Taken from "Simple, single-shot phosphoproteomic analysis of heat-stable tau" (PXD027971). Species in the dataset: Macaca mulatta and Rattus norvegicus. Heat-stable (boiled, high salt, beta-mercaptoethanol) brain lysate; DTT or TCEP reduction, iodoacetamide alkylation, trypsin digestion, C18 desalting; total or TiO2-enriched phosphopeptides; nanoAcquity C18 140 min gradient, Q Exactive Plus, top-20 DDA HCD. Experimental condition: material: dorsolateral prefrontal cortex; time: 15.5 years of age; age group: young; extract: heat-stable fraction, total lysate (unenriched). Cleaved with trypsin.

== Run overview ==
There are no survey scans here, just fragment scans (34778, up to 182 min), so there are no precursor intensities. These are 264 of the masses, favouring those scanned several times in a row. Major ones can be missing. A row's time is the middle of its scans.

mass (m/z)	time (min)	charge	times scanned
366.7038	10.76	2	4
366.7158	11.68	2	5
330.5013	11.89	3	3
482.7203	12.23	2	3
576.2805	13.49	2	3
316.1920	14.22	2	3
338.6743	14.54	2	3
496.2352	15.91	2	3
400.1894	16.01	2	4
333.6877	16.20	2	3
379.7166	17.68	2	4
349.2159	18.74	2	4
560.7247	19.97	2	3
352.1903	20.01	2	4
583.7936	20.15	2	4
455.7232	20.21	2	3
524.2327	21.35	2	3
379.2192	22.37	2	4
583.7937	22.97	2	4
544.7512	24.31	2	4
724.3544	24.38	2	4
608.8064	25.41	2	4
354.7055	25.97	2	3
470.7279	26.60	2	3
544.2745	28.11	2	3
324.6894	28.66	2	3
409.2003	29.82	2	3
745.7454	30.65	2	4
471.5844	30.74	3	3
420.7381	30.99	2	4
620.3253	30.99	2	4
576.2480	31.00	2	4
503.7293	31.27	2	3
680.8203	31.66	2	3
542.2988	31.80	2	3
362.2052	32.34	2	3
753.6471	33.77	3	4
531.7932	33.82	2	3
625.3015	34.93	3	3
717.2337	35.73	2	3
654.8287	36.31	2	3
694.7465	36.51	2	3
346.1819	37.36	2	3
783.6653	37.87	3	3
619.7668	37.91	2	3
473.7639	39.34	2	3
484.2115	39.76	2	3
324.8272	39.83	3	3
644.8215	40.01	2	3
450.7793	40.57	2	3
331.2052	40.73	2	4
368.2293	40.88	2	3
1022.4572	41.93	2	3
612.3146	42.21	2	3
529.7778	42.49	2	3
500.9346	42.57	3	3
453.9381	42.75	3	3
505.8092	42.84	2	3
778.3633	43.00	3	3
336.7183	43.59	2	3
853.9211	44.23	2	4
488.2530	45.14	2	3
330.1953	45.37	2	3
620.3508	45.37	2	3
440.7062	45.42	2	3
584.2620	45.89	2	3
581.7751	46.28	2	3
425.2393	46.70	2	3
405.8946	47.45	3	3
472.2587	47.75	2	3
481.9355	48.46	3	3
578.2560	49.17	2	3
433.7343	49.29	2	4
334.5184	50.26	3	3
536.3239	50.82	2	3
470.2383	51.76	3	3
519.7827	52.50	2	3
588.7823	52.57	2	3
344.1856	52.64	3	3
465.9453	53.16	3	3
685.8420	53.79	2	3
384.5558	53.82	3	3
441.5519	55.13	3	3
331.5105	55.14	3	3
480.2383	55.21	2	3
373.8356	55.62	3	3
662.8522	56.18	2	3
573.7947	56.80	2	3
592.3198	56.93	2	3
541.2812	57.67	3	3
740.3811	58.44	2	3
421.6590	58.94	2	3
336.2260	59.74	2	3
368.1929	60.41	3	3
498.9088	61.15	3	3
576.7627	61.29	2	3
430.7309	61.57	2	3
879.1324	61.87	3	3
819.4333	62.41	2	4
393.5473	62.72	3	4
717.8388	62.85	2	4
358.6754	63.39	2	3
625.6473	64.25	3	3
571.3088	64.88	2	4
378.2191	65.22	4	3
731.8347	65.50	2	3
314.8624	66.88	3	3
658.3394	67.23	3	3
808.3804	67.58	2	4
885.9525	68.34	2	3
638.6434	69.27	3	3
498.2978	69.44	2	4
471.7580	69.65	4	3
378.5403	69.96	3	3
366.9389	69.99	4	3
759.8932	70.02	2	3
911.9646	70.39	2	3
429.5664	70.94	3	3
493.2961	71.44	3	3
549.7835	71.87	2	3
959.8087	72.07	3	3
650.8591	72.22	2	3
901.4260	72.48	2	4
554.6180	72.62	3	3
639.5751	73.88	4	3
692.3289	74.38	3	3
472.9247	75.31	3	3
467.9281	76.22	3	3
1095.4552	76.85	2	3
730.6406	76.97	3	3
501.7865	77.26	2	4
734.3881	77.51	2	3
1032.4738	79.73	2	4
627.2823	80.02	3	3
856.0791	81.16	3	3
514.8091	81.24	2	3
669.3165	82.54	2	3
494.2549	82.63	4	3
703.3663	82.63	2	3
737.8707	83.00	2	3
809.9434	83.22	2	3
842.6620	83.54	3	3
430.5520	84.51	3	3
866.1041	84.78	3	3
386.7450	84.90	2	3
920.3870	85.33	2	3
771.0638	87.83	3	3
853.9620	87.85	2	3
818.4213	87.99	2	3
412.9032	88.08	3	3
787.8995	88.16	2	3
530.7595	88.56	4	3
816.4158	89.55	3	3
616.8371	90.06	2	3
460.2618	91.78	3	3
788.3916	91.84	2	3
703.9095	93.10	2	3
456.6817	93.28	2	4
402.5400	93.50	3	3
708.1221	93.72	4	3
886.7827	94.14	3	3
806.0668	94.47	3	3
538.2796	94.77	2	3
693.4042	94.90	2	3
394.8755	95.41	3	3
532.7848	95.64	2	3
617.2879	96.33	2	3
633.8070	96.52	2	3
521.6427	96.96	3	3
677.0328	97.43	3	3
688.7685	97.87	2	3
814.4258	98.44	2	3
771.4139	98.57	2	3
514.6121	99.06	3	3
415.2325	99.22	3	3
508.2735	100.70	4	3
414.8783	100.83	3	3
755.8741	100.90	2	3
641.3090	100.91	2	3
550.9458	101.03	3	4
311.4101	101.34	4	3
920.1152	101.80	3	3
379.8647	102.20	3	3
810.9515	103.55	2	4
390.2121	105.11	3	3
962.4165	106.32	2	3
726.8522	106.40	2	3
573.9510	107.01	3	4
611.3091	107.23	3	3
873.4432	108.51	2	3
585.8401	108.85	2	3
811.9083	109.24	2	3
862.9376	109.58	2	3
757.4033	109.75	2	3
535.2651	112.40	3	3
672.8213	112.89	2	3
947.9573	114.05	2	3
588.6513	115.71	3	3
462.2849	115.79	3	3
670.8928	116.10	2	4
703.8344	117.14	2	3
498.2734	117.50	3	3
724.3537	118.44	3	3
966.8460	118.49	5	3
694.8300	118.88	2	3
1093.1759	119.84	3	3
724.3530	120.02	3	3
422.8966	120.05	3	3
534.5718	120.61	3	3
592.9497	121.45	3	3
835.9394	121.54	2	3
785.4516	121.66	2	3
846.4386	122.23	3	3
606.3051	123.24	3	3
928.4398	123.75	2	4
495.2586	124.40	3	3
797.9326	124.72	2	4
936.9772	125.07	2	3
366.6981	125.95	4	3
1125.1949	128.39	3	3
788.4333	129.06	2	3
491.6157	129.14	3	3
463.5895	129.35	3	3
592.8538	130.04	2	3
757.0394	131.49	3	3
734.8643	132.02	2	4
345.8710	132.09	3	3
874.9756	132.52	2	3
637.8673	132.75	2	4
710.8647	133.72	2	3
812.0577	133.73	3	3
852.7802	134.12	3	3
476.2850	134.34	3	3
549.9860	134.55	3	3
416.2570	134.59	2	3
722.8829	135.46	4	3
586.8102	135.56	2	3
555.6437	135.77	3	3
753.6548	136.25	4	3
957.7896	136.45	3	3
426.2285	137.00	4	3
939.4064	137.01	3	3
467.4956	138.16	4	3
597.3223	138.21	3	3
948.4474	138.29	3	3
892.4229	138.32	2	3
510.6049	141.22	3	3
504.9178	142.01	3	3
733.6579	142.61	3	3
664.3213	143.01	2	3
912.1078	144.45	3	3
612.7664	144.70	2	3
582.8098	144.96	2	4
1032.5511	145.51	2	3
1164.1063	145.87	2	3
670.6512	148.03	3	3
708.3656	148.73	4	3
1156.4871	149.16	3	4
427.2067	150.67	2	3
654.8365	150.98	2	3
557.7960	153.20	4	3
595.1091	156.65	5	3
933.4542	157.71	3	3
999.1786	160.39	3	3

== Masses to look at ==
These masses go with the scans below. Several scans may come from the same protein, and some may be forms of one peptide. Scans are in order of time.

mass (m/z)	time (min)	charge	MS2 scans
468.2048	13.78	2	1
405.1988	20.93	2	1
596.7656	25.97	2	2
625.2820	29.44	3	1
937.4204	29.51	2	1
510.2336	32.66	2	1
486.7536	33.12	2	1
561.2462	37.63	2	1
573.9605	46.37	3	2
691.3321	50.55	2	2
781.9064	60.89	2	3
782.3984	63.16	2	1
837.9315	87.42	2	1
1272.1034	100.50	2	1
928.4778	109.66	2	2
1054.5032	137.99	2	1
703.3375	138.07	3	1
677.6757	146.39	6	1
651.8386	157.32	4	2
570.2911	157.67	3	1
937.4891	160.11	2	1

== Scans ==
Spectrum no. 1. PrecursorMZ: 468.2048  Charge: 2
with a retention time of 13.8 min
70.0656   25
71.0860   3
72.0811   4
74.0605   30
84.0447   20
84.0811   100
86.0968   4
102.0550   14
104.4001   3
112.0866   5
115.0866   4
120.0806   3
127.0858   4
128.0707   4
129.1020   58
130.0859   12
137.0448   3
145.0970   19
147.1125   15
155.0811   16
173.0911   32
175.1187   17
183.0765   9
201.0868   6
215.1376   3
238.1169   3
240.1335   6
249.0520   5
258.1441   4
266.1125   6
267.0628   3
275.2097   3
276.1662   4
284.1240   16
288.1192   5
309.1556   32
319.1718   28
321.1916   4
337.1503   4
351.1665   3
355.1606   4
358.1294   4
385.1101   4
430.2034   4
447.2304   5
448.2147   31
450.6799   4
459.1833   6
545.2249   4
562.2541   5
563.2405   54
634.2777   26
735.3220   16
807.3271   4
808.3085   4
Peak labels: 563.24 = y5+ | 173.09 = a2+ | 448.21 = y4+ | 74.06 = imm T | 319.17 = y3+ | 634.28 = y6+ | 84.04 = imm E-H2O | 175.12 = y1+ | 284.12 = b3-H2O+ | 735.32 = y7+ | 102.06 = a1+ | 183.08 = b2-H2O+ | 201.09 = b2+ | 288.12 = int. TAD | 112.09 = imm R-NH3 | 355.16 = b4-H2O+ | 430.20 = y4-H2O+ | 545.22 = y5-H2O+
Call: EATADQ[Deamidated]GSR
Certainty: 0.98
Other contenders: nothing close

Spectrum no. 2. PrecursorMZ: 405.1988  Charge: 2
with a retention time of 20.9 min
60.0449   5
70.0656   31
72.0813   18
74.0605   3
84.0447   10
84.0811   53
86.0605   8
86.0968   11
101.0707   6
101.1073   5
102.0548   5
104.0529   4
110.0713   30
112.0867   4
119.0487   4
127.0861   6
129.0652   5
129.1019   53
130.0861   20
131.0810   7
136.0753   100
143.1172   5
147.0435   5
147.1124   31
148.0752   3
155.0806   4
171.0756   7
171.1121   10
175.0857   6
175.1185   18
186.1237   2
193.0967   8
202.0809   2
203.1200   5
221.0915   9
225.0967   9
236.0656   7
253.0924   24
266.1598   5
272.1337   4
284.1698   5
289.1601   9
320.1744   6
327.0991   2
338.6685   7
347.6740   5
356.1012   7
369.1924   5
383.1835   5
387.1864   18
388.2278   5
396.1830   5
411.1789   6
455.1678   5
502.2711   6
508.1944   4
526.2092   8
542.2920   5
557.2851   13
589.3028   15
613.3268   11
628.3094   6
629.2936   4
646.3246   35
Peak labels: 136.08 = imm Y | 646.32 = y6+ | 72.08 = imm V | 175.12 = y1+ | 589.30 = y5+ | 221.09 = b2+ | 289.16 = y2+ | 193.10 = a2+ | 628.31 = y6-H2O+ | 502.27 = y4+ | 388.23 = y3+ | 60.04 = imm S | 112.09 = imm R-NH3 | 629.29 = y6-NH3+ | 272.13 = y2-NH3+
Call: YGSNVNR
Certainty: 0.99
Other contenders: nothing close

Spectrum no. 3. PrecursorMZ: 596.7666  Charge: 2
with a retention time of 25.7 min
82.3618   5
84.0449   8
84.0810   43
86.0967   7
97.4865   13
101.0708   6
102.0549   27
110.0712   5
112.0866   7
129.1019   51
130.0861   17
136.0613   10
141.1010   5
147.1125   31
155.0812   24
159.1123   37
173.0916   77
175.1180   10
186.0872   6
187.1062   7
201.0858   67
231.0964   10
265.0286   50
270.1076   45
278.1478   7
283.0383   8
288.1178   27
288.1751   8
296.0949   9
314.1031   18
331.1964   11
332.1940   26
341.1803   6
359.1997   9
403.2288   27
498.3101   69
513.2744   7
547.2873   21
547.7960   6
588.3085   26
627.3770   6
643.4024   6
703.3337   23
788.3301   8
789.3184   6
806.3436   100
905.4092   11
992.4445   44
Peak labels: 806.34 = y8+ | 173.09 = a2+ | 201.09 = b2+ | 129.10 = y1-H2O+ | 270.11 = b3-H2O+ | 992.44 = y10+ | 84.08 = imm K-NH3 | 159.11 = int. SV-CO | 147.11 = y1+ | 102.05 = imm E | 288.12 = b3+ | 403.23 = y4+ | 588.31 = y6+ | 332.19 = y3+ | 703.33 = y7+ | 130.09 = y1-NH3+ | 905.41 = y9+ | 84.04 = imm E-H2O | 788.33 = y8-H2O+ | 187.11 = int. SV | 789.32 = y8-NH3+ | 186.09 = int. GQ | 101.07 = imm Q
Call: AESVCDGQAGQK
Certainty: 0.99
Other contenders: nothing close

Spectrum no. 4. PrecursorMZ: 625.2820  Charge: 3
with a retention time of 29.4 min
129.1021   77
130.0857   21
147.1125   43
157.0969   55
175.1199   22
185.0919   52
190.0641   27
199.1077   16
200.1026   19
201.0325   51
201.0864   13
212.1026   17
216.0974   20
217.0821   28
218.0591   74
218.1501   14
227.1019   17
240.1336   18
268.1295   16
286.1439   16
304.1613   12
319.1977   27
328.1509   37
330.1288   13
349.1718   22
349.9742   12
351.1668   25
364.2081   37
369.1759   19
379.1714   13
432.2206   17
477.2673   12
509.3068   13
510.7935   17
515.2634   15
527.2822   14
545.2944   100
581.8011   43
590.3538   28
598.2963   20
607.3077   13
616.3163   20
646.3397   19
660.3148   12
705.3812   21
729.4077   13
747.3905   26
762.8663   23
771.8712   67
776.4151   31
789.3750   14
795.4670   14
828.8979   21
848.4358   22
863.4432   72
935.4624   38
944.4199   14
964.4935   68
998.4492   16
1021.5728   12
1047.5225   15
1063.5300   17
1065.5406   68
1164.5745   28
Peak labels: 545.29 = y5+ | 129.10 = y1-H2O+ | 218.06 = b2+ | 771.87 = y15++ | 147.11 = y1+ | 935.46 = y9+ | 328.15 = int. TPE | 1164.57 = y11+ | 190.06 = a2+ | 319.20 = y3+ | 747.39 = y7+ | 762.87 = y15-H2O++ | 848.44 = y8+ | 130.09 = y1-NH3+ | 828.90 = y16++ | 646.34 = y6+ | 1063.53 = y10+ | 218.15 = y2+ | 527.28 = y5-H2O+ | 379.17 = int. PSGH
Call: GC[Carbamidomethyl]NPSGHTQSTTTPETAK
Certainty: 0.99
Other contenders: nothing close
Further peaks fit a co-eluting peptide: SPTTSADLKSDK, charge 2, m/z 625.32; its peaks: 185.09 = b2+ | 349.17 = y3+ | 477.27 = y4+ | 590.35 = y5+ | 705.38 = y6+ | 776.42 = y7+ | 863.44 = y8+ | 964.49 = y9+ | 1065.54 = y10+

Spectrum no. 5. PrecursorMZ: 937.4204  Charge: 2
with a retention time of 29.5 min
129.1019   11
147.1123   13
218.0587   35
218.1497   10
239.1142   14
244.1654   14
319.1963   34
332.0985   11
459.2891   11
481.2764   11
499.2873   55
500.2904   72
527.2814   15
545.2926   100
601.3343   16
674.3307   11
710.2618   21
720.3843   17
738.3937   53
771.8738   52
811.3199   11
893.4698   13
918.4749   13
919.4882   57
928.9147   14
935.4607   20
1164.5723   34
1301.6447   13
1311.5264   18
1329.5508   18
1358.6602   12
The same neutral mass as scan 4, at another charge and at about the same time. The peaks in common include that scan's b2+, y1+, y2+, y3+, y5+, y9+, y11+ and y15++.
Peak labels: 545.29 = y5+ | 771.87 = y15++ | 218.06 = b2+ | 319.20 = y3+ | 1164.57 = y11+ | 710.26 = b7+ | 935.46 = y9+ | 1311.53 = b13-H2O+ | 1329.55 = b13+ | 527.28 = y5-H2O+ | 928.91 = precursor-NH3++ | 239.11 = int. HT | 147.11 = y1+ | 1301.64 = y12+ | 1358.66 = y13+ | 332.10 = b3+ | 811.32 = b8+ | 129.10 = y1-H2O+ | 218.15 = y2+
Call: GC[Carbamidomethyl]NPSGHTQSTTTPETAK
Certainty: 0.99
Other contenders: nothing close

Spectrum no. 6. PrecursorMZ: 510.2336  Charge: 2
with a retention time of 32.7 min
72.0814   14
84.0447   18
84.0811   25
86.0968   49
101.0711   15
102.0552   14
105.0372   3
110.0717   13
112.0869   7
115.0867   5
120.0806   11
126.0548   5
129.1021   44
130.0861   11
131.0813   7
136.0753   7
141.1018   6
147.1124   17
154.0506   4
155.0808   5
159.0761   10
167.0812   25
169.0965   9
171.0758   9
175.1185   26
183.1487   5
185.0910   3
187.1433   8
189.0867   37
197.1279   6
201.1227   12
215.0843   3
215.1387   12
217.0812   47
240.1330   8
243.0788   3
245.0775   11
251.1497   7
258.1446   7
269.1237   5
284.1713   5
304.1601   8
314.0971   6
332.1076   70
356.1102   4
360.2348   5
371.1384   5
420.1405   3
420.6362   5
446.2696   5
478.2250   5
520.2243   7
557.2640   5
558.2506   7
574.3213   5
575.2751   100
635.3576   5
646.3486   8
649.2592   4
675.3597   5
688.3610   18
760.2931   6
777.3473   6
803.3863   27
Peak labels: 575.28 = y5+ | 332.11 = b3+ | 86.10 = imm L/I | 217.08 = b2+ | 189.09 = a2+ | 803.39 = y7+ | 175.12 = y1+ | 167.08 = int. PS-H2O | 688.36 = y6+ | 84.04 = imm E-H2O | 102.06 = imm E | 245.08 = int. ED | 304.16 = y2+ | 558.25 = y5-NH3+ | 112.09 = imm R-NH3 | 314.10 = b3-H2O+ | 557.26 = y5-H2O+ | 478.23 = y4+ | 185.09 = int. PS
Call: SEDLPSSER
Certainty: 0.99
Other contenders: nothing close

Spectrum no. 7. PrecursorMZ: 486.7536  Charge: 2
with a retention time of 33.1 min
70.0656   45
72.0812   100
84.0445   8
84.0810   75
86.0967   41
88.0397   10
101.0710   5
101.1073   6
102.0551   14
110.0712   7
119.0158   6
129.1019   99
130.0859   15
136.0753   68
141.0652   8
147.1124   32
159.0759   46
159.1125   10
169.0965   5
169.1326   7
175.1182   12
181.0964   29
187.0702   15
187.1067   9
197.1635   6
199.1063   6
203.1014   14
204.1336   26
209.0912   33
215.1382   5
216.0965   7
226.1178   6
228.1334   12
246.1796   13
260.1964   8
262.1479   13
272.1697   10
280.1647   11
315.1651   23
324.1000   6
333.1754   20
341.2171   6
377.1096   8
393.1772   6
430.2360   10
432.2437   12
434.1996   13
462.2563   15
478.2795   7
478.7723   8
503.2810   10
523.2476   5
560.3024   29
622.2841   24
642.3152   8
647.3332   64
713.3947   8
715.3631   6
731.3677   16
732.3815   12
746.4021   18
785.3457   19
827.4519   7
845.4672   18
Peak labels: 72.08 = imm V | 129.10 = y1-H2O+ | 84.08 = imm K-NH3 | 647.33 = y7+ | 70.07 = imm P | 209.09 = b2-H2O+ | 147.11 = y1+ | 560.30 = y6+ | 204.13 = y2+ | 315.17 = y3-H2O+ | 333.18 = y3+ | 746.40 = y8+ | 130.09 = y1-NH3+ | 102.06 = a1+ | 432.24 = y4+ | 228.13 = int. GAV | 503.28 = y5+ | 187.11 = y2-NH3+ | 84.04 = imm E-H2O | 216.10 = int. SGA | 199.11 = a2+ | 101.11 = imm K | 523.25 = b6-H2O+
Call: EPVSGAVEGK
Certainty: 0.99
Other contenders: nothing close

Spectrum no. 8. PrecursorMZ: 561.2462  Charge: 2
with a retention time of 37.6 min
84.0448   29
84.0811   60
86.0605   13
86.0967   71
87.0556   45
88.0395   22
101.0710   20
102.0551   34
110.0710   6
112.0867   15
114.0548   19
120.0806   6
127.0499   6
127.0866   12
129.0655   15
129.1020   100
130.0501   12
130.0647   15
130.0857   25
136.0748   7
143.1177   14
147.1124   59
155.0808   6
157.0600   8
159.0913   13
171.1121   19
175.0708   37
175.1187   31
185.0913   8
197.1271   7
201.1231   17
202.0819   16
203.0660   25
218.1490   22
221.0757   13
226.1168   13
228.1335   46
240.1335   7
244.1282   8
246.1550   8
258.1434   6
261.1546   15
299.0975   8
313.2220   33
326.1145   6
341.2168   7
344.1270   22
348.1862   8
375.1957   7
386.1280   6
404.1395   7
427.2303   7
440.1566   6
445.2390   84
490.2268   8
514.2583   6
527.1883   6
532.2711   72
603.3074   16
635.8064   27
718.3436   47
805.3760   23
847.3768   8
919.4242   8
Peak labels: 129.10 = y1-H2O+ | 445.24 = y4+ | 532.27 = y5+ | 84.08 = imm K-NH3 | 147.11 = y1+ | 718.34 = y6+ | 87.06 = imm N | 175.07 = a2+ | 203.07 = b2+ | 130.09 = y1-NH3+ | 805.38 = y7+ | 88.04 = a1+ | 261.15 = y2+ | 159.09 = imm W | 348.19 = y3+ | 919.42 = y8+ | 299.10 = b3-H2O+ | 244.13 = y2-NH3+ | 427.23 = y4-H2O+ | 404.14 = b4+ | 386.13 = b4-H2O+ | 514.26 = y5-H2O+
Call: DSNSWSPSNK
Certainty: 0.99
Other contenders: nothing close

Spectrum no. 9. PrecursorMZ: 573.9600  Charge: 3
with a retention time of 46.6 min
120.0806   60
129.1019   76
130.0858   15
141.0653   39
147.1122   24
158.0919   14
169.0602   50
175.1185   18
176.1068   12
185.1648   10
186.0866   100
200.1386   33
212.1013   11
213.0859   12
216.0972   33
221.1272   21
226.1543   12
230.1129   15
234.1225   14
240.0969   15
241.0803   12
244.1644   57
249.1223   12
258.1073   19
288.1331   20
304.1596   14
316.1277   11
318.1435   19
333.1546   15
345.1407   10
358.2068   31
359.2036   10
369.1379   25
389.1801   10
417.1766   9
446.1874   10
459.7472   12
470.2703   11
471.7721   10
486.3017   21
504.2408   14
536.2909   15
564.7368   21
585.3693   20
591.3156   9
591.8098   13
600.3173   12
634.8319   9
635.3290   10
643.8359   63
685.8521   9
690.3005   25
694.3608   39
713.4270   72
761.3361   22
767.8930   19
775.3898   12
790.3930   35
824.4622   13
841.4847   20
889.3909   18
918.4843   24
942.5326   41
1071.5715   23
Peak labels: 186.09 = b2+ | 129.10 = y1-H2O+ | 713.43 = y7+ | 643.84 = y12++ | 120.08 = imm F | 244.16 = y2+ | 169.06 = b2-NH3+ | 942.53 = y9+ | 694.36 = y13++ | 216.10 = int. SQ | 358.21 = y3+ | 147.11 = y1+ | 1071.57 = y10+ | 486.30 = y4+ | 221.13 = int. FT-CO | 841.48 = y8+ | 585.37 = y5+ | 767.89 = y14++ | 258.11 = int. QE | 130.09 = y1-NH3+ | 536.29 = y10++ | 240.10 = int. QE-H2O | 230.11 = int. TQ | 333.15 = b3+ | 158.09 = a2+ | 591.81 = y11-NH3++ | 824.46 = y8-NH3+ | 249.12 = int. FT | 600.32 = y11++ | 226.15 = y2-H2O+ | 316.13 = b3-NH3+ | 212.10 = int. NP | 345.14 = int. SQE | 446.19 = int. TSQE | 471.77 = y9++ | 635.33 = y12-NH3++ | 417.18 = b4-NH3+ | 591.32 = y11-H2O++ | 634.83 = y12-H2O++ | 685.85 = y13-NH3++
Call: ANFTSQETQGAVKNPK
Certainty: 0.99
Other contenders: nothing close

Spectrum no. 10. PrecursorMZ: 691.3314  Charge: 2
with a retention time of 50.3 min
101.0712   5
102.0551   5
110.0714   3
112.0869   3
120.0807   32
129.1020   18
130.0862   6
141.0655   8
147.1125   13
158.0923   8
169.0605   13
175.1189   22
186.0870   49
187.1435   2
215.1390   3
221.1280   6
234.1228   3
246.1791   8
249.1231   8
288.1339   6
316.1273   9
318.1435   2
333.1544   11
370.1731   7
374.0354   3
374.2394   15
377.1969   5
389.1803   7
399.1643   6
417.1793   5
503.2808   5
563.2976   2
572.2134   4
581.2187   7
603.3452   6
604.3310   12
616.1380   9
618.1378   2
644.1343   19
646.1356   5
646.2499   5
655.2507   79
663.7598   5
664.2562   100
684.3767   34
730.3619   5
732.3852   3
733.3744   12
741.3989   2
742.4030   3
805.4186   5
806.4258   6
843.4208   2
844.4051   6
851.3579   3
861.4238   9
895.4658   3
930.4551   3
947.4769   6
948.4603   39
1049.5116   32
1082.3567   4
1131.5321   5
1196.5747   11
Compared with scan 9, this peptide measures about 338.21 Da lighter. Shared peaks include scan 9's b2+, b3+ and y1+. Moved by the same mass: scan 9's y8+ to 503.28 (y5+ here), y9+ to 604.33 (y6+ here), y10+ to 733.37 (y7+ here).
Peak labels: 186.09 = b2+ | 948.46 = y9+ | 1049.51 = y10+ | 120.08 = imm F | 129.10 = y1-H2O+ | 374.24 = y4+ | 147.11 = y1+ | 169.06 = b2-NH3+ | 733.37 = y7+ | 604.33 = y6+ | 1196.57 = y11+ | 333.15 = b3+ | 861.42 = y8+ | 316.13 = b3-NH3+ | 249.12 = int. FT | 246.18 = y2+ | 158.09 = a2+ | 844.41 = y8-NH3+ | 221.13 = int. FT-CO | 130.09 = y1-NH3+ | 417.18 = b4-NH3+ | 503.28 = y5+ | 102.06 = imm E | 101.07 = imm Q | 930.46 = y9-H2O+ | 843.42 = y8-H2O+
Call: ANFTSQETQ[Deamidated]GAVK
Certainty: 0.99
Other contenders: nothing close

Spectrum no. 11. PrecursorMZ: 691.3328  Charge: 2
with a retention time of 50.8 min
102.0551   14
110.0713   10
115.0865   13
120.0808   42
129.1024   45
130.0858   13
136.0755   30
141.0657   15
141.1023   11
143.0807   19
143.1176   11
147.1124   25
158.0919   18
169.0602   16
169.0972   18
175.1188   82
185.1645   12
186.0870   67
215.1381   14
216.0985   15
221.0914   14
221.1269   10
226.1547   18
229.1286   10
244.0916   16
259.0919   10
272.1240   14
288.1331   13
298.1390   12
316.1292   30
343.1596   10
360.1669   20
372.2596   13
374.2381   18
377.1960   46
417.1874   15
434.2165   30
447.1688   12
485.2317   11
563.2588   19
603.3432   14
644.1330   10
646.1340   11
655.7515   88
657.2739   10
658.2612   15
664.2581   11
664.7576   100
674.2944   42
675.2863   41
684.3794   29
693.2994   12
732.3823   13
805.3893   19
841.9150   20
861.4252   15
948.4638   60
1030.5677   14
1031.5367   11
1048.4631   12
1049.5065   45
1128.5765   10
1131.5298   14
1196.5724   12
Same precursor as scan 10. A modification may sit on another residue here, which would move the fragments between the two sites. Shared peaks include that scan's b2+, y1+, y4+, y8+, y9+, y10+ and y11+.
Peak labels: 186.09 = b2+ | 948.46 = y9+ | 129.10 = y1-H2O+ | 1049.51 = y10+ | 120.08 = imm F | 316.13 = b3-NH3+ | 147.11 = y1+ | 158.09 = a2+ | 374.24 = y4+ | 169.06 = b2-NH3+ | 861.43 = y8+ | 102.06 = imm E | 603.34 = y6+ | 732.38 = y7+ | 130.09 = y1-NH3+ | 447.17 = int. TSQ[Deamidated]E | 1196.57 = y11+
Call: ANFTSQ[Deamidated]ETQGAVK
Certainty: 0.99
Other contenders: nothing close

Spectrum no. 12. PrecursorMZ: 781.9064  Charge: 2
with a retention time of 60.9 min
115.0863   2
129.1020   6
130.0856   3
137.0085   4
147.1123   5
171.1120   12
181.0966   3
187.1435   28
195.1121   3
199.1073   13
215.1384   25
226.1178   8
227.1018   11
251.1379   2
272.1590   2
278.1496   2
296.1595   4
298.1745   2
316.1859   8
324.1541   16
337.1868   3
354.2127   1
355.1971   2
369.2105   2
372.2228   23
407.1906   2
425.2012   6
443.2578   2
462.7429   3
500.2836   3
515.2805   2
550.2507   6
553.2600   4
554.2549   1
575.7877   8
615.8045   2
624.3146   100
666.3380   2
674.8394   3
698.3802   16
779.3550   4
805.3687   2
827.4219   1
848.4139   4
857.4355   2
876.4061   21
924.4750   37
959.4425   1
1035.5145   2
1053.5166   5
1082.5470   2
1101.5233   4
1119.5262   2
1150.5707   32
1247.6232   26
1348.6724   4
Peak labels: 624.31 = y12++ | 924.48 = y9+ | 1150.57 = y11+ | 187.14 = a2+ | 1247.62 = y12+ | 215.14 = b2+ | 372.22 = y3+ | 698.38 = y7+ | 324.15 = int. PPE | 199.11 = int. TP | 171.11 = int. TP-CO | 227.10 = int. PE | 575.79 = y11++ | 316.19 = b3+ | 226.12 = int. PQ | 129.10 = y1-H2O+ | 425.20 = int. TPPE | 550.25 = int. PPEPE | 147.11 = y1+ | 1053.52 = y10+ | 553.26 = int. PEPTGA | 296.16 = int. TPP | 1348.67 = y13+ | 462.74 = y9++ | 500.28 = y5+ | 674.84 = y13++ | 181.10 = int. TP-H2O | 130.09 = y1-NH3+ | 195.11 = int. PP | 278.15 = int. TPP-H2O | 615.80 = y12-NH3++ | 355.20 = y3-NH3+ | 1035.51 = y10-H2O+ | 298.17 = b3-H2O+ | 443.26 = y4+ | 354.21 = y3-H2O+ | 827.42 = y8+
Call: TITPPEPEPTGAPQK
Certainty: 0.99
Other contenders: nothing close

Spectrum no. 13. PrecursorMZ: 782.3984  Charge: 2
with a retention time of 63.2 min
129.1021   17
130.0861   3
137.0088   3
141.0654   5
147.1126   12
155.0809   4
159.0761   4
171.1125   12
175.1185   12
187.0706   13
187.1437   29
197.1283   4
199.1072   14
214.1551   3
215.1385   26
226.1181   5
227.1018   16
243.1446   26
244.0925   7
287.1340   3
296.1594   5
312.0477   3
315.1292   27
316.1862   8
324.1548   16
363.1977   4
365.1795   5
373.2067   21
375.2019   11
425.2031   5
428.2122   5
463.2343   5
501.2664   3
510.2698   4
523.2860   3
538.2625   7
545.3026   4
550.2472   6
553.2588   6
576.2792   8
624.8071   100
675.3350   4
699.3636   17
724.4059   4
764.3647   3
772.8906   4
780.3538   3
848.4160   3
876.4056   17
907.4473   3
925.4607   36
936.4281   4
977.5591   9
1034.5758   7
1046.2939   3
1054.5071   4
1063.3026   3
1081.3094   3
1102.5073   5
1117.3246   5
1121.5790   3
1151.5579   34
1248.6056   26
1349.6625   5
Against scan 12, this peptide measures about 0.98 Da heavier. Recurring here: that scan's b2+, b3+ and y1+. Shifted by that mass, divided by the ion's charge: that scan's y3+ to 373.21, y5+ to 501.27, y7+ to 699.36, y9+ to 925.46, y9++ to 463.23.
Peak labels: 624.81 = y12++ | 925.46 = y9+ | 1151.56 = y11+ | 187.14 = a2+ | 215.14 = b2+ | 1248.61 = y12+ | 373.21 = y3+ | 699.36 = y7+ | 129.10 = y1-H2O+ | 227.10 = int. PE | 324.15 = int. PPE | 199.11 = int. TP | 171.11 = int. TP-CO | 147.11 = y1+ | 576.28 = y11++ | 316.19 = b3+ | 553.26 = int. PEPTGA | 550.25 = int. PPEPE | 296.16 = int. TPP | 141.07 = int. TG-H2O | 425.20 = int. TPPE | 1349.66 = y13+ | 226.12 = int. GAP | 463.23 = y9++ | 1054.51 = y10+ | 159.08 = int. TG | 675.34 = y13++ | 197.13 = b2-H2O+ | 130.09 = y1-NH3+ | 501.27 = y5+ | 907.45 = y9-H2O+
Call: TITPPEPEPTGAPQ[Deamidated]K
Certainty: 0.98
Other contenders: nothing close

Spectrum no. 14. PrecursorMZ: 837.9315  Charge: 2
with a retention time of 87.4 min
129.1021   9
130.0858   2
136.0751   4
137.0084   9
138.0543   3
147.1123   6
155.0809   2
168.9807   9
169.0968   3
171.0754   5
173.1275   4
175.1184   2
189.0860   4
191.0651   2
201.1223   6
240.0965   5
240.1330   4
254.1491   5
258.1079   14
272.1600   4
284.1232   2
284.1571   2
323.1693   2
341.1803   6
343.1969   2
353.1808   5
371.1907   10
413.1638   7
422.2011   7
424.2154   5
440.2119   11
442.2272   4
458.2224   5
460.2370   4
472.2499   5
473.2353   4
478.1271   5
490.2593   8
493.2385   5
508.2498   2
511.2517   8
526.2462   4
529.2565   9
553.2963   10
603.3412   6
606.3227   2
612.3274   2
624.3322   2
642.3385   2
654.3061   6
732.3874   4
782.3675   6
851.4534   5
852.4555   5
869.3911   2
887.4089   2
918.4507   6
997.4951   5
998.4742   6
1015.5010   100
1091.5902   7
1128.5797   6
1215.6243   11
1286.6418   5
Peak labels: 1015.50 = y9+ | 258.11 = b3-H2O+ | 1215.62 = y11+ | 371.19 = b4-H2O+ | 129.10 = y1-H2O+ | 529.26 = b6-H2O+ | 490.26 = y4+ | 413.16 = int. PGEE | 201.12 = int. SL | 654.31 = int. PGEEIQ | 998.47 = y9-NH3+ | 603.34 = y5+ | 918.45 = y8+ | 1128.58 = y10+ | 147.11 = y1+ | 1286.64 = y12+ | 997.50 = y9-H2O+ | 472.25 = y4-H2O+ | 254.15 = int. SLA-H2O | 171.08 = b2-H2O+ | 526.25 = int. PGEEI | 189.09 = b2+ | 442.23 = b5-H2O+ | 732.39 = y6+ | 272.16 = int. SLA | 473.24 = y4-NH3+ | 460.24 = b5+ | 173.13 = int. SL-CO | 284.12 = int. PGE | 642.34 = b7-H2O+ | 155.08 = int. PG | 130.09 = y1-NH3+ | 508.25 = y9++
Call: STSLASIPGEEIQQSK
Certainty: 0.99
Other contenders: nothing close

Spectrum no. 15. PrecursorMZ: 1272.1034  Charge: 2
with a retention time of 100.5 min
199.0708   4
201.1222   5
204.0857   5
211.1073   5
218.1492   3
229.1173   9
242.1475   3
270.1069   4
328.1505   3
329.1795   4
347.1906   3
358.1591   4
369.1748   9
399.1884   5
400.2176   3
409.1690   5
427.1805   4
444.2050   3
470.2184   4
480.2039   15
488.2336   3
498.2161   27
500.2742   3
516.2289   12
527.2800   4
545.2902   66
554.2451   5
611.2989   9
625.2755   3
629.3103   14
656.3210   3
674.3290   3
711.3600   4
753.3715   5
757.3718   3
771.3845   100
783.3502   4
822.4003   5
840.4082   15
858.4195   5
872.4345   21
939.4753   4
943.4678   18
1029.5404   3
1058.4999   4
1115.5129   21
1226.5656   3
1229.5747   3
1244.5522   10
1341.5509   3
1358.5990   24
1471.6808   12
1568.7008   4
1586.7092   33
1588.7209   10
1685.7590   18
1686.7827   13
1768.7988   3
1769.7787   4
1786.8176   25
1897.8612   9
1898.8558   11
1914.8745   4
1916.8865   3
Peak labels: 771.38 = y7+ | 545.29 = y5+ | 1586.71 = y15+ | 498.22 = b5-H2O+ | 1786.82 = y17+ | 1358.60 = y13+ | 872.43 = y8+ | 1115.51 = y11+ | 943.47 = y9+ | 1685.76 = y16+ | 840.41 = b8-H2O+ | 629.31 = b6+ | 1471.68 = y14+ | 516.23 = b5+ | 1898.86 = y18-NH3+ M+1 | 1244.55 = y12+ | 611.30 = b6-H2O+ | 1897.86 = y18-NH3+ | 229.12 = b2+ | 858.42 = b8+ | 554.25 = int. PEPTE | 211.11 = b2-H2O+ | 201.12 = a2+ | 753.37 = y7-H2O+ | 399.19 = int. ATPE | 427.18 = b4-H2O+ | 329.18 = y3-H2O+ | 1568.70 = y15-H2O+ | 358.16 = b3+ | 527.28 = y5-H2O+ | 1058.50 = y10+ | 1914.87 = y18+ | 1769.78 = y17-NH3+ | 939.48 = b9-H2O+ | 625.28 = int. PEPTEA | 757.37 = b7+ | 1768.80 = y17-H2O+ | 347.19 = y3+ | 242.15 = int. LQ | 328.15 = int. TPE | 218.15 = y2+ | 656.32 = y6-H2O+ | 674.33 = y6+ | 444.21 = int. QTVD | 400.22 = int. SALQ | 488.23 = a5+
Call: EVESALQTVDLNEGDATPEPTEAK
Certainty: 0.99
Other contenders: nothing close

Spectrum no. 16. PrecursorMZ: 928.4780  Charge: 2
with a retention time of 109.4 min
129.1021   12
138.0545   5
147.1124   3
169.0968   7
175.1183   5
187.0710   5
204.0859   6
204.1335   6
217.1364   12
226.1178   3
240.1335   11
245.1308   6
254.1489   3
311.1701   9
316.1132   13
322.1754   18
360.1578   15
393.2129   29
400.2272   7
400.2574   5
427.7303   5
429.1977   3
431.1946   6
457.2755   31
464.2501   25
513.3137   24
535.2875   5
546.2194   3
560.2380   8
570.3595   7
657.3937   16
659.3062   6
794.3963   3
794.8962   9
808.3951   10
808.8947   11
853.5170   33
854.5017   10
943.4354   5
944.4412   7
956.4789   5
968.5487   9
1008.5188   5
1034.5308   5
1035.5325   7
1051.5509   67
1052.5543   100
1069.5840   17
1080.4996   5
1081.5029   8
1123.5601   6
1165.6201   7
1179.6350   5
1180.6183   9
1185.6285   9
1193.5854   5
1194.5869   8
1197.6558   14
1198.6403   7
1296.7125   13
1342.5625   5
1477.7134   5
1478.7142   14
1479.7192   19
Peak labels: 1052.55 = y11-NH3+ | 853.52 = y9+ | 457.28 = y5+ | 1069.58 = y11+ | 657.39 = y7+ | 360.16 = b3+ | 1197.66 = y12+ | 1296.71 = y13+ | 316.11 = int. DAQ[Deamidated] | 129.10 = y1-H2O+ | 217.14 = a2+ | 1180.62 = y12-NH3+ | 968.55 = y10+ | 311.17 = int. GPVG | 560.24 = b5+ | 570.36 = y6+ | 204.13 = y2+ | 431.19 = b4+ | 659.31 = b6+ | 245.13 = b2+ | 187.07 = int. DA | 400.26 = y4+ | 1179.64 = y12-H2O+ | 429.20 = int. LDAQ[Deamidated] | 147.11 = y1+ | 254.15 = int. GPV
Call: MLDAQ[Deamidated]VQTDPVSIGPVGK
Certainty: 0.99
Other contenders: nothing close

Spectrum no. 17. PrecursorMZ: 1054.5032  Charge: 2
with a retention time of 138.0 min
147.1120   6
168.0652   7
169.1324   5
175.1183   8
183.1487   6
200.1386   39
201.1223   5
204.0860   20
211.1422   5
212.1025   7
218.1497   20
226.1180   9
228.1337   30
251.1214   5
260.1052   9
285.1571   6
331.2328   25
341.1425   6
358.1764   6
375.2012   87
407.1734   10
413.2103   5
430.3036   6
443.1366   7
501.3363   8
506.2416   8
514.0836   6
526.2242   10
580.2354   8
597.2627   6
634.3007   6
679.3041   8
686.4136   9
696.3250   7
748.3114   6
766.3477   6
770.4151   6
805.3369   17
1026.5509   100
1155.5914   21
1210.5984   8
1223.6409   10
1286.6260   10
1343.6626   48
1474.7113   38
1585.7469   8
Peak labels: 1026.55 = y10+ | 375.20 = b3+ | 1343.66 = y13+ | 200.14 = a2+ | 1474.71 = y14+ | 228.13 = b2+ | 331.23 = y3+ | 1155.59 = y11+ | 218.15 = y2+ | 805.34 = b7-NH3+ | 526.22 = int. PNENA | 1286.63 = y12+ | 407.17 = int. FMQ | 686.41 = y7+ | 260.11 = int. MQ | 1585.75 = y15-NH3+ | 506.24 = b4+ | 501.34 = y5+ | 212.10 = int. PN | 147.11 = y1+ | 748.31 = b6-NH3+ | 634.30 = b5+ | 341.14 = int. EPN | 430.30 = y4+ | 597.26 = int. PNENAA | 358.18 = b3-NH3+ | 201.12 = y2-NH3+
Call: NLFMQMGMEPNENAAVIAK
Certainty: 0.99
Other contenders: nothing close

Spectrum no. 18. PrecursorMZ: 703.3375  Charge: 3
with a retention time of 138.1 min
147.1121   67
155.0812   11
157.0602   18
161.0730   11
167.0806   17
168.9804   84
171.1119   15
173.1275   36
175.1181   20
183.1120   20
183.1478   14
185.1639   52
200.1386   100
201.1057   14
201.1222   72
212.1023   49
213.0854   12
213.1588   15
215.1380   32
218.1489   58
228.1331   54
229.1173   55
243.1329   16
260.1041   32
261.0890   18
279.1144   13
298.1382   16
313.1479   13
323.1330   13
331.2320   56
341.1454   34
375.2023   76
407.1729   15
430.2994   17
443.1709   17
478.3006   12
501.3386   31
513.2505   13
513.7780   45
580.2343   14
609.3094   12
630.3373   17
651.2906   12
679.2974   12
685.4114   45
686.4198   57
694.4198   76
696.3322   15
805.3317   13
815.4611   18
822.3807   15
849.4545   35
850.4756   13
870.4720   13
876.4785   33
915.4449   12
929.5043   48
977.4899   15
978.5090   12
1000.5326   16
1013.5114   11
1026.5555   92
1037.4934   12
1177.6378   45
The same neutral mass as scan 17, at another charge and at about the same time. The peaks in common include that scan's b3+, y1+, y2+, y3+, y4+, y5+, y7+ and y10+.
Peak labels: 200.14 = a2+ | 1026.56 = y10+ | 375.20 = b3+ | 201.12 = y2-NH3+ | 147.11 = y1+ | 218.15 = y2+ | 686.42 = y7+ | 331.23 = y3+ | 228.13 = b2+ | 185.16 = int. VI-CO | 212.10 = int. PN | 929.50 = y9+ | 513.78 = y10++ | 341.15 = int. EPN | 260.10 = int. MQ | 501.34 = y5+ | 815.46 = y8+ | 261.09 = int. ME | 430.30 = y4+ | 407.17 = int. FMQ | 171.11 = int. AV | 213.16 = int. VI | 805.33 = b7-NH3+ | 323.13 = int. EPN-H2O | 279.11 = int. FM
Call: NLFMQMGMEPNENAAVIAK
Certainty: 0.99
Other contenders: nothing close

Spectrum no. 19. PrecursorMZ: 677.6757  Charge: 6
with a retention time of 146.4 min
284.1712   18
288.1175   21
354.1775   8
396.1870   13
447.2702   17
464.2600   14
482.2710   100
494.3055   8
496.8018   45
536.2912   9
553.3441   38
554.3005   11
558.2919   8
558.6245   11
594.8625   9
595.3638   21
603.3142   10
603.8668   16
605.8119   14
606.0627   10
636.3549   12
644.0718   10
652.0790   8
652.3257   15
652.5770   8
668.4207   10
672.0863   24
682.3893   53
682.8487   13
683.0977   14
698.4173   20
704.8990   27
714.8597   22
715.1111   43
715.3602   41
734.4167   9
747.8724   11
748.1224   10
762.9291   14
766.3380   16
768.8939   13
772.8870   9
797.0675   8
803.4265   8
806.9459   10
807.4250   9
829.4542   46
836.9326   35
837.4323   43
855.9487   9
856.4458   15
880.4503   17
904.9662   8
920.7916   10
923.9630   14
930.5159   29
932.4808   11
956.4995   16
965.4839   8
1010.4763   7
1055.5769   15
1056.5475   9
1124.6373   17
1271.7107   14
Peak labels: no assignments
Call: no reliable match

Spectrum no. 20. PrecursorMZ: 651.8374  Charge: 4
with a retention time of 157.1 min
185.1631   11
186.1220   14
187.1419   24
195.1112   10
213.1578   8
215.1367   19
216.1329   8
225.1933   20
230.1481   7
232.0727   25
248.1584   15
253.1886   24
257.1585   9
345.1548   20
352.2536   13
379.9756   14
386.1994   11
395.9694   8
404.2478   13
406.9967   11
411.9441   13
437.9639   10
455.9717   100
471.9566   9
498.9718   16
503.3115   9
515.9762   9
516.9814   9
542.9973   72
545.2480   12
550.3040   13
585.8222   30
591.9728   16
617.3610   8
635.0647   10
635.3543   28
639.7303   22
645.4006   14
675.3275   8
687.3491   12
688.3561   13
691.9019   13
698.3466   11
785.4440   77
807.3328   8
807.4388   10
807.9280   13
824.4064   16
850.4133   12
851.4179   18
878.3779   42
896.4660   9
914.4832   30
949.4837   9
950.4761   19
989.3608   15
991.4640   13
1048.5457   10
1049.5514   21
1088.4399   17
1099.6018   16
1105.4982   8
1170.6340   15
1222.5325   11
Peak labels: 785.44 = y8+ | 878.38 = b8+ | 914.48 = y9+ | 585.82 = y12++ | 635.35 = y13++ | 345.15 = int. ICQ | 1099.60 = y11+ | 248.16 = y2+ | 1170.63 = y12+ | 404.25 = y4+ | 991.46 = b9+ | 550.30 = y11++ | 691.90 = y14++ | 545.25 = b5+ | 687.35 = y20+++ | 1222.53 = b11+ | 386.20 = int. AGKE | 807.44 = y16++ | 257.16 = int. AGK | 896.47 = y9-H2O+ | 503.31 = y5+ | 216.13 = b2+ | 617.36 = y6+ | 807.33 = b7+ | 230.15 = y2-H2O+
Call: SKEEAFDAICQLVAGKEPANVGVTK
Certainty: 0.99
Other contenders: nothing close

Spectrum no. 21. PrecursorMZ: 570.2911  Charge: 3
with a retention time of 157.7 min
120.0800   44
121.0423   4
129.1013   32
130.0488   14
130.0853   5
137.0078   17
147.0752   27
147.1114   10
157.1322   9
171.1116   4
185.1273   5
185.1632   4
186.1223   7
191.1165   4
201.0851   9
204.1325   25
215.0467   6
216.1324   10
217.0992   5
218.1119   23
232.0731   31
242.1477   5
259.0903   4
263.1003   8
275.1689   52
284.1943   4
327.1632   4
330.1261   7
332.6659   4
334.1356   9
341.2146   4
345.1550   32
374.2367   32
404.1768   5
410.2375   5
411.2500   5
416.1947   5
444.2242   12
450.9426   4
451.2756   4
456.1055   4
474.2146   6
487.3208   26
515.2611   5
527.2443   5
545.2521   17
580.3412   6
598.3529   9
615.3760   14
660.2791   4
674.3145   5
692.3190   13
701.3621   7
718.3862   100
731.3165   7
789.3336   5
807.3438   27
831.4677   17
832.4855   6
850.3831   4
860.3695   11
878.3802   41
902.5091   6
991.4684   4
Against scan 20, this peptide measures about 895.47 Da lighter. Shared peaks include that scan's b2+, b5+, b7+, b8+ and b9+. Shifted by that mass: scan 20's y11+ to 204.13 (y2+ here), y12+ to 275.17 (y3+ here).
Peak labels: 718.39 = y7+ | 275.17 = y3+ | 120.08 = imm F | 878.38 = b8+ | 129.10 = y1-H2O+ | 345.16 = int. ICQ | 374.24 = y4+ | 232.07 = int. CQ | 807.34 = b7+ | 487.32 = y5+ | 204.13 = y2+ | 831.47 = y8+ | 545.25 = b5+ | 615.38 = y6+ | 692.32 = b6+ | 444.22 = int. CQLV | 860.37 = b8-H2O+ | 216.13 = b2+ | 147.11 = y1+ | 598.35 = y6-NH3+ | 157.13 = int. AI-CO | 201.09 = int. EA | 334.14 = int. AFD | 263.10 = int. FD | 701.36 = y7-NH3+ | 330.13 = int. EEA | 186.12 = y2-H2O+ | 902.51 = y9+ | 474.21 = b4+ | 527.24 = b5-H2O+ | 130.09 = y1-NH3+ | 185.13 = int. AI | 674.31 = b6-H2O+ | 217.10 = int. IC | 404.18 = b7++ | 242.15 = int. QL | 416.19 = int. AICQ | 789.33 = b7-H2O+ | 341.21 = int. QLV | 991.47 = b9+ | 850.38 = a8+ | 327.16 = b3-H2O+ | 171.11 = int. VA | 284.19 = int. LVA | 259.09 = int. EE
Call: SKEEAFDAICQLVAGK
Certainty: 0.99
Other contenders: nothing close

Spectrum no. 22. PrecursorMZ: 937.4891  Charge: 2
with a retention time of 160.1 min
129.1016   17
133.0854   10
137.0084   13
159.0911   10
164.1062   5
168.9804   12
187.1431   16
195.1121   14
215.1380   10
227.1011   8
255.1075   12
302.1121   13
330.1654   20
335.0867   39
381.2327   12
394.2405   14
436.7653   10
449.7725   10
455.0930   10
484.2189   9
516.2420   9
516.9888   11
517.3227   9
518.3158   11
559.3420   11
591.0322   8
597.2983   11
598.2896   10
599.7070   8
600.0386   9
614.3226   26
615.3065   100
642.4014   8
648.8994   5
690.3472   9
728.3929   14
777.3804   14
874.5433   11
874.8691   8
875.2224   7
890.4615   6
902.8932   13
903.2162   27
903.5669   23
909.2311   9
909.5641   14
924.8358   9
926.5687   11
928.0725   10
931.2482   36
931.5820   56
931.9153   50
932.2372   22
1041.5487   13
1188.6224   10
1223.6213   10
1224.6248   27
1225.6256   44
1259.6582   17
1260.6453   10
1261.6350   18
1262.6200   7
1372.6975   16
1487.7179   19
Peak labels: 615.31 = b5+ | 330.17 = b3+ | 1259.66 = b11+ | 129.10 = y1-H2O+ | 187.14 = a2+ | 728.39 = y6+ | 1041.55 = y9+ | 597.30 = b5-H2O+ | 598.29 = y5-NH3+ | 215.14 = b2+ | 159.09 = imm W | 1188.62 = y10+ | 516.24 = b4+
Call: TIDWVAFAEIIPQNQ[Deamidated]K
Certainty: 0.45
Other contenders: TIDWVAFAEIIPQ[Deamidated]NQK, 0.35; TIDWVAFAEIIPQN[Deamidated]QK, 0.15
The site of the modification is ambiguous.

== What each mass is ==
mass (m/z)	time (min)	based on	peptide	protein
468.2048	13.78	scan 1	EATADQ[Deamidated]GSR	PRRT2
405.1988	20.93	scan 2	YGSNVNR	PPP1R9A
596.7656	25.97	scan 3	AESVCDGQAGQK	Brain enriched myelin associated protein 1 (G7N4H9)
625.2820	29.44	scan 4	GC[Carbamidomethyl]NPSGHTQSTTTPETAK	Brain enriched myelin associated protein 1 (G7N4H9)
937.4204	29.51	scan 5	GC[Carbamidomethyl]NPSGHTQSTTTPETAK	Brain enriched myelin associated protein 1 (G7N4H9)
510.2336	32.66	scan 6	SEDLPSSER	CAVIN2
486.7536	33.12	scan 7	EPVSGAVEGK	CAVIN2
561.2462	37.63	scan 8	DSNSWSPSNK	PPP1R9A
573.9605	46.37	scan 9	ANFTSQETQGAVKNPK	Brain enriched myelin associated protein 1 (G7N4H9)
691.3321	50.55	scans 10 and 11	ANFTSQ[Deamidated]ETQGAVK	Brain enriched myelin associated protein 1 (G7N4H9)
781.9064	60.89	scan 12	TITPPEPEPTGAPQK	Brain enriched myelin associated protein 1 (G7N4H9)
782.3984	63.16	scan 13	TITPPEPEPTGAPQ[Deamidated]K	Brain enriched myelin associated protein 1 (G7N4H9)
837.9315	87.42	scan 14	STSLASIPGEEIQQSK	PPP1R9A
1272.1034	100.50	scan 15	EVESALQTVDLNEGDATPEPTEAK	Brain enriched myelin associated protein 1 (G7N4H9)
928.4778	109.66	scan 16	MLDAQ[Deamidated]VQTDPVSIGPVGK	Brain enriched myelin associated protein 1 (G7N4H9)
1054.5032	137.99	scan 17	NLFMQMGMEPNENAAVIAK	PPP1R9A
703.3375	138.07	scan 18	NLFMQMGMEPNENAAVIAK	PPP1R9A
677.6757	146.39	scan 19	unknown	-
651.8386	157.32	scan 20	SKEEAFDAICQLVAGKEPANVGVTK	TPPP3
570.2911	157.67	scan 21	SKEEAFDAICQLVAGK	TPPP3
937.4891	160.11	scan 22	TIDWVAFAEIIPQNQ[Deamidated]K (site uncertain)	ATP5PD

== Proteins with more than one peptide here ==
- Scans 2, 8, 14, 17 and 18: 4 peptides of Neurabin-1 (PPP1R9A, H9FWV4). These scans cover residues 59-65, 68-86, 254-263 and 286-301 of its 1319 residues.
- Scans 3, 4, 5, 9, 10, 11, 12, 13, 15 and 16: 7 peptides of Brain enriched myelin associated protein 1 (EGK_02280, G7N4H9). These scans cover residues 313-324, 371-404, 439-462, 489-503 and 574-591 of its 614 residues.
- Scans 6 and 7: 2 peptides of Caveolae associated protein 2 (CAVIN2, F7BLE8). These scans cover residues 174-183 and 315-323 of its 425 residues.
- Scans 20 and 21: 2 peptides of Tubulin polymerization-promoting protein family member 3 (TPPP3, A0A5F8APG9). These scans cover residues 91-115 of its 176 residues.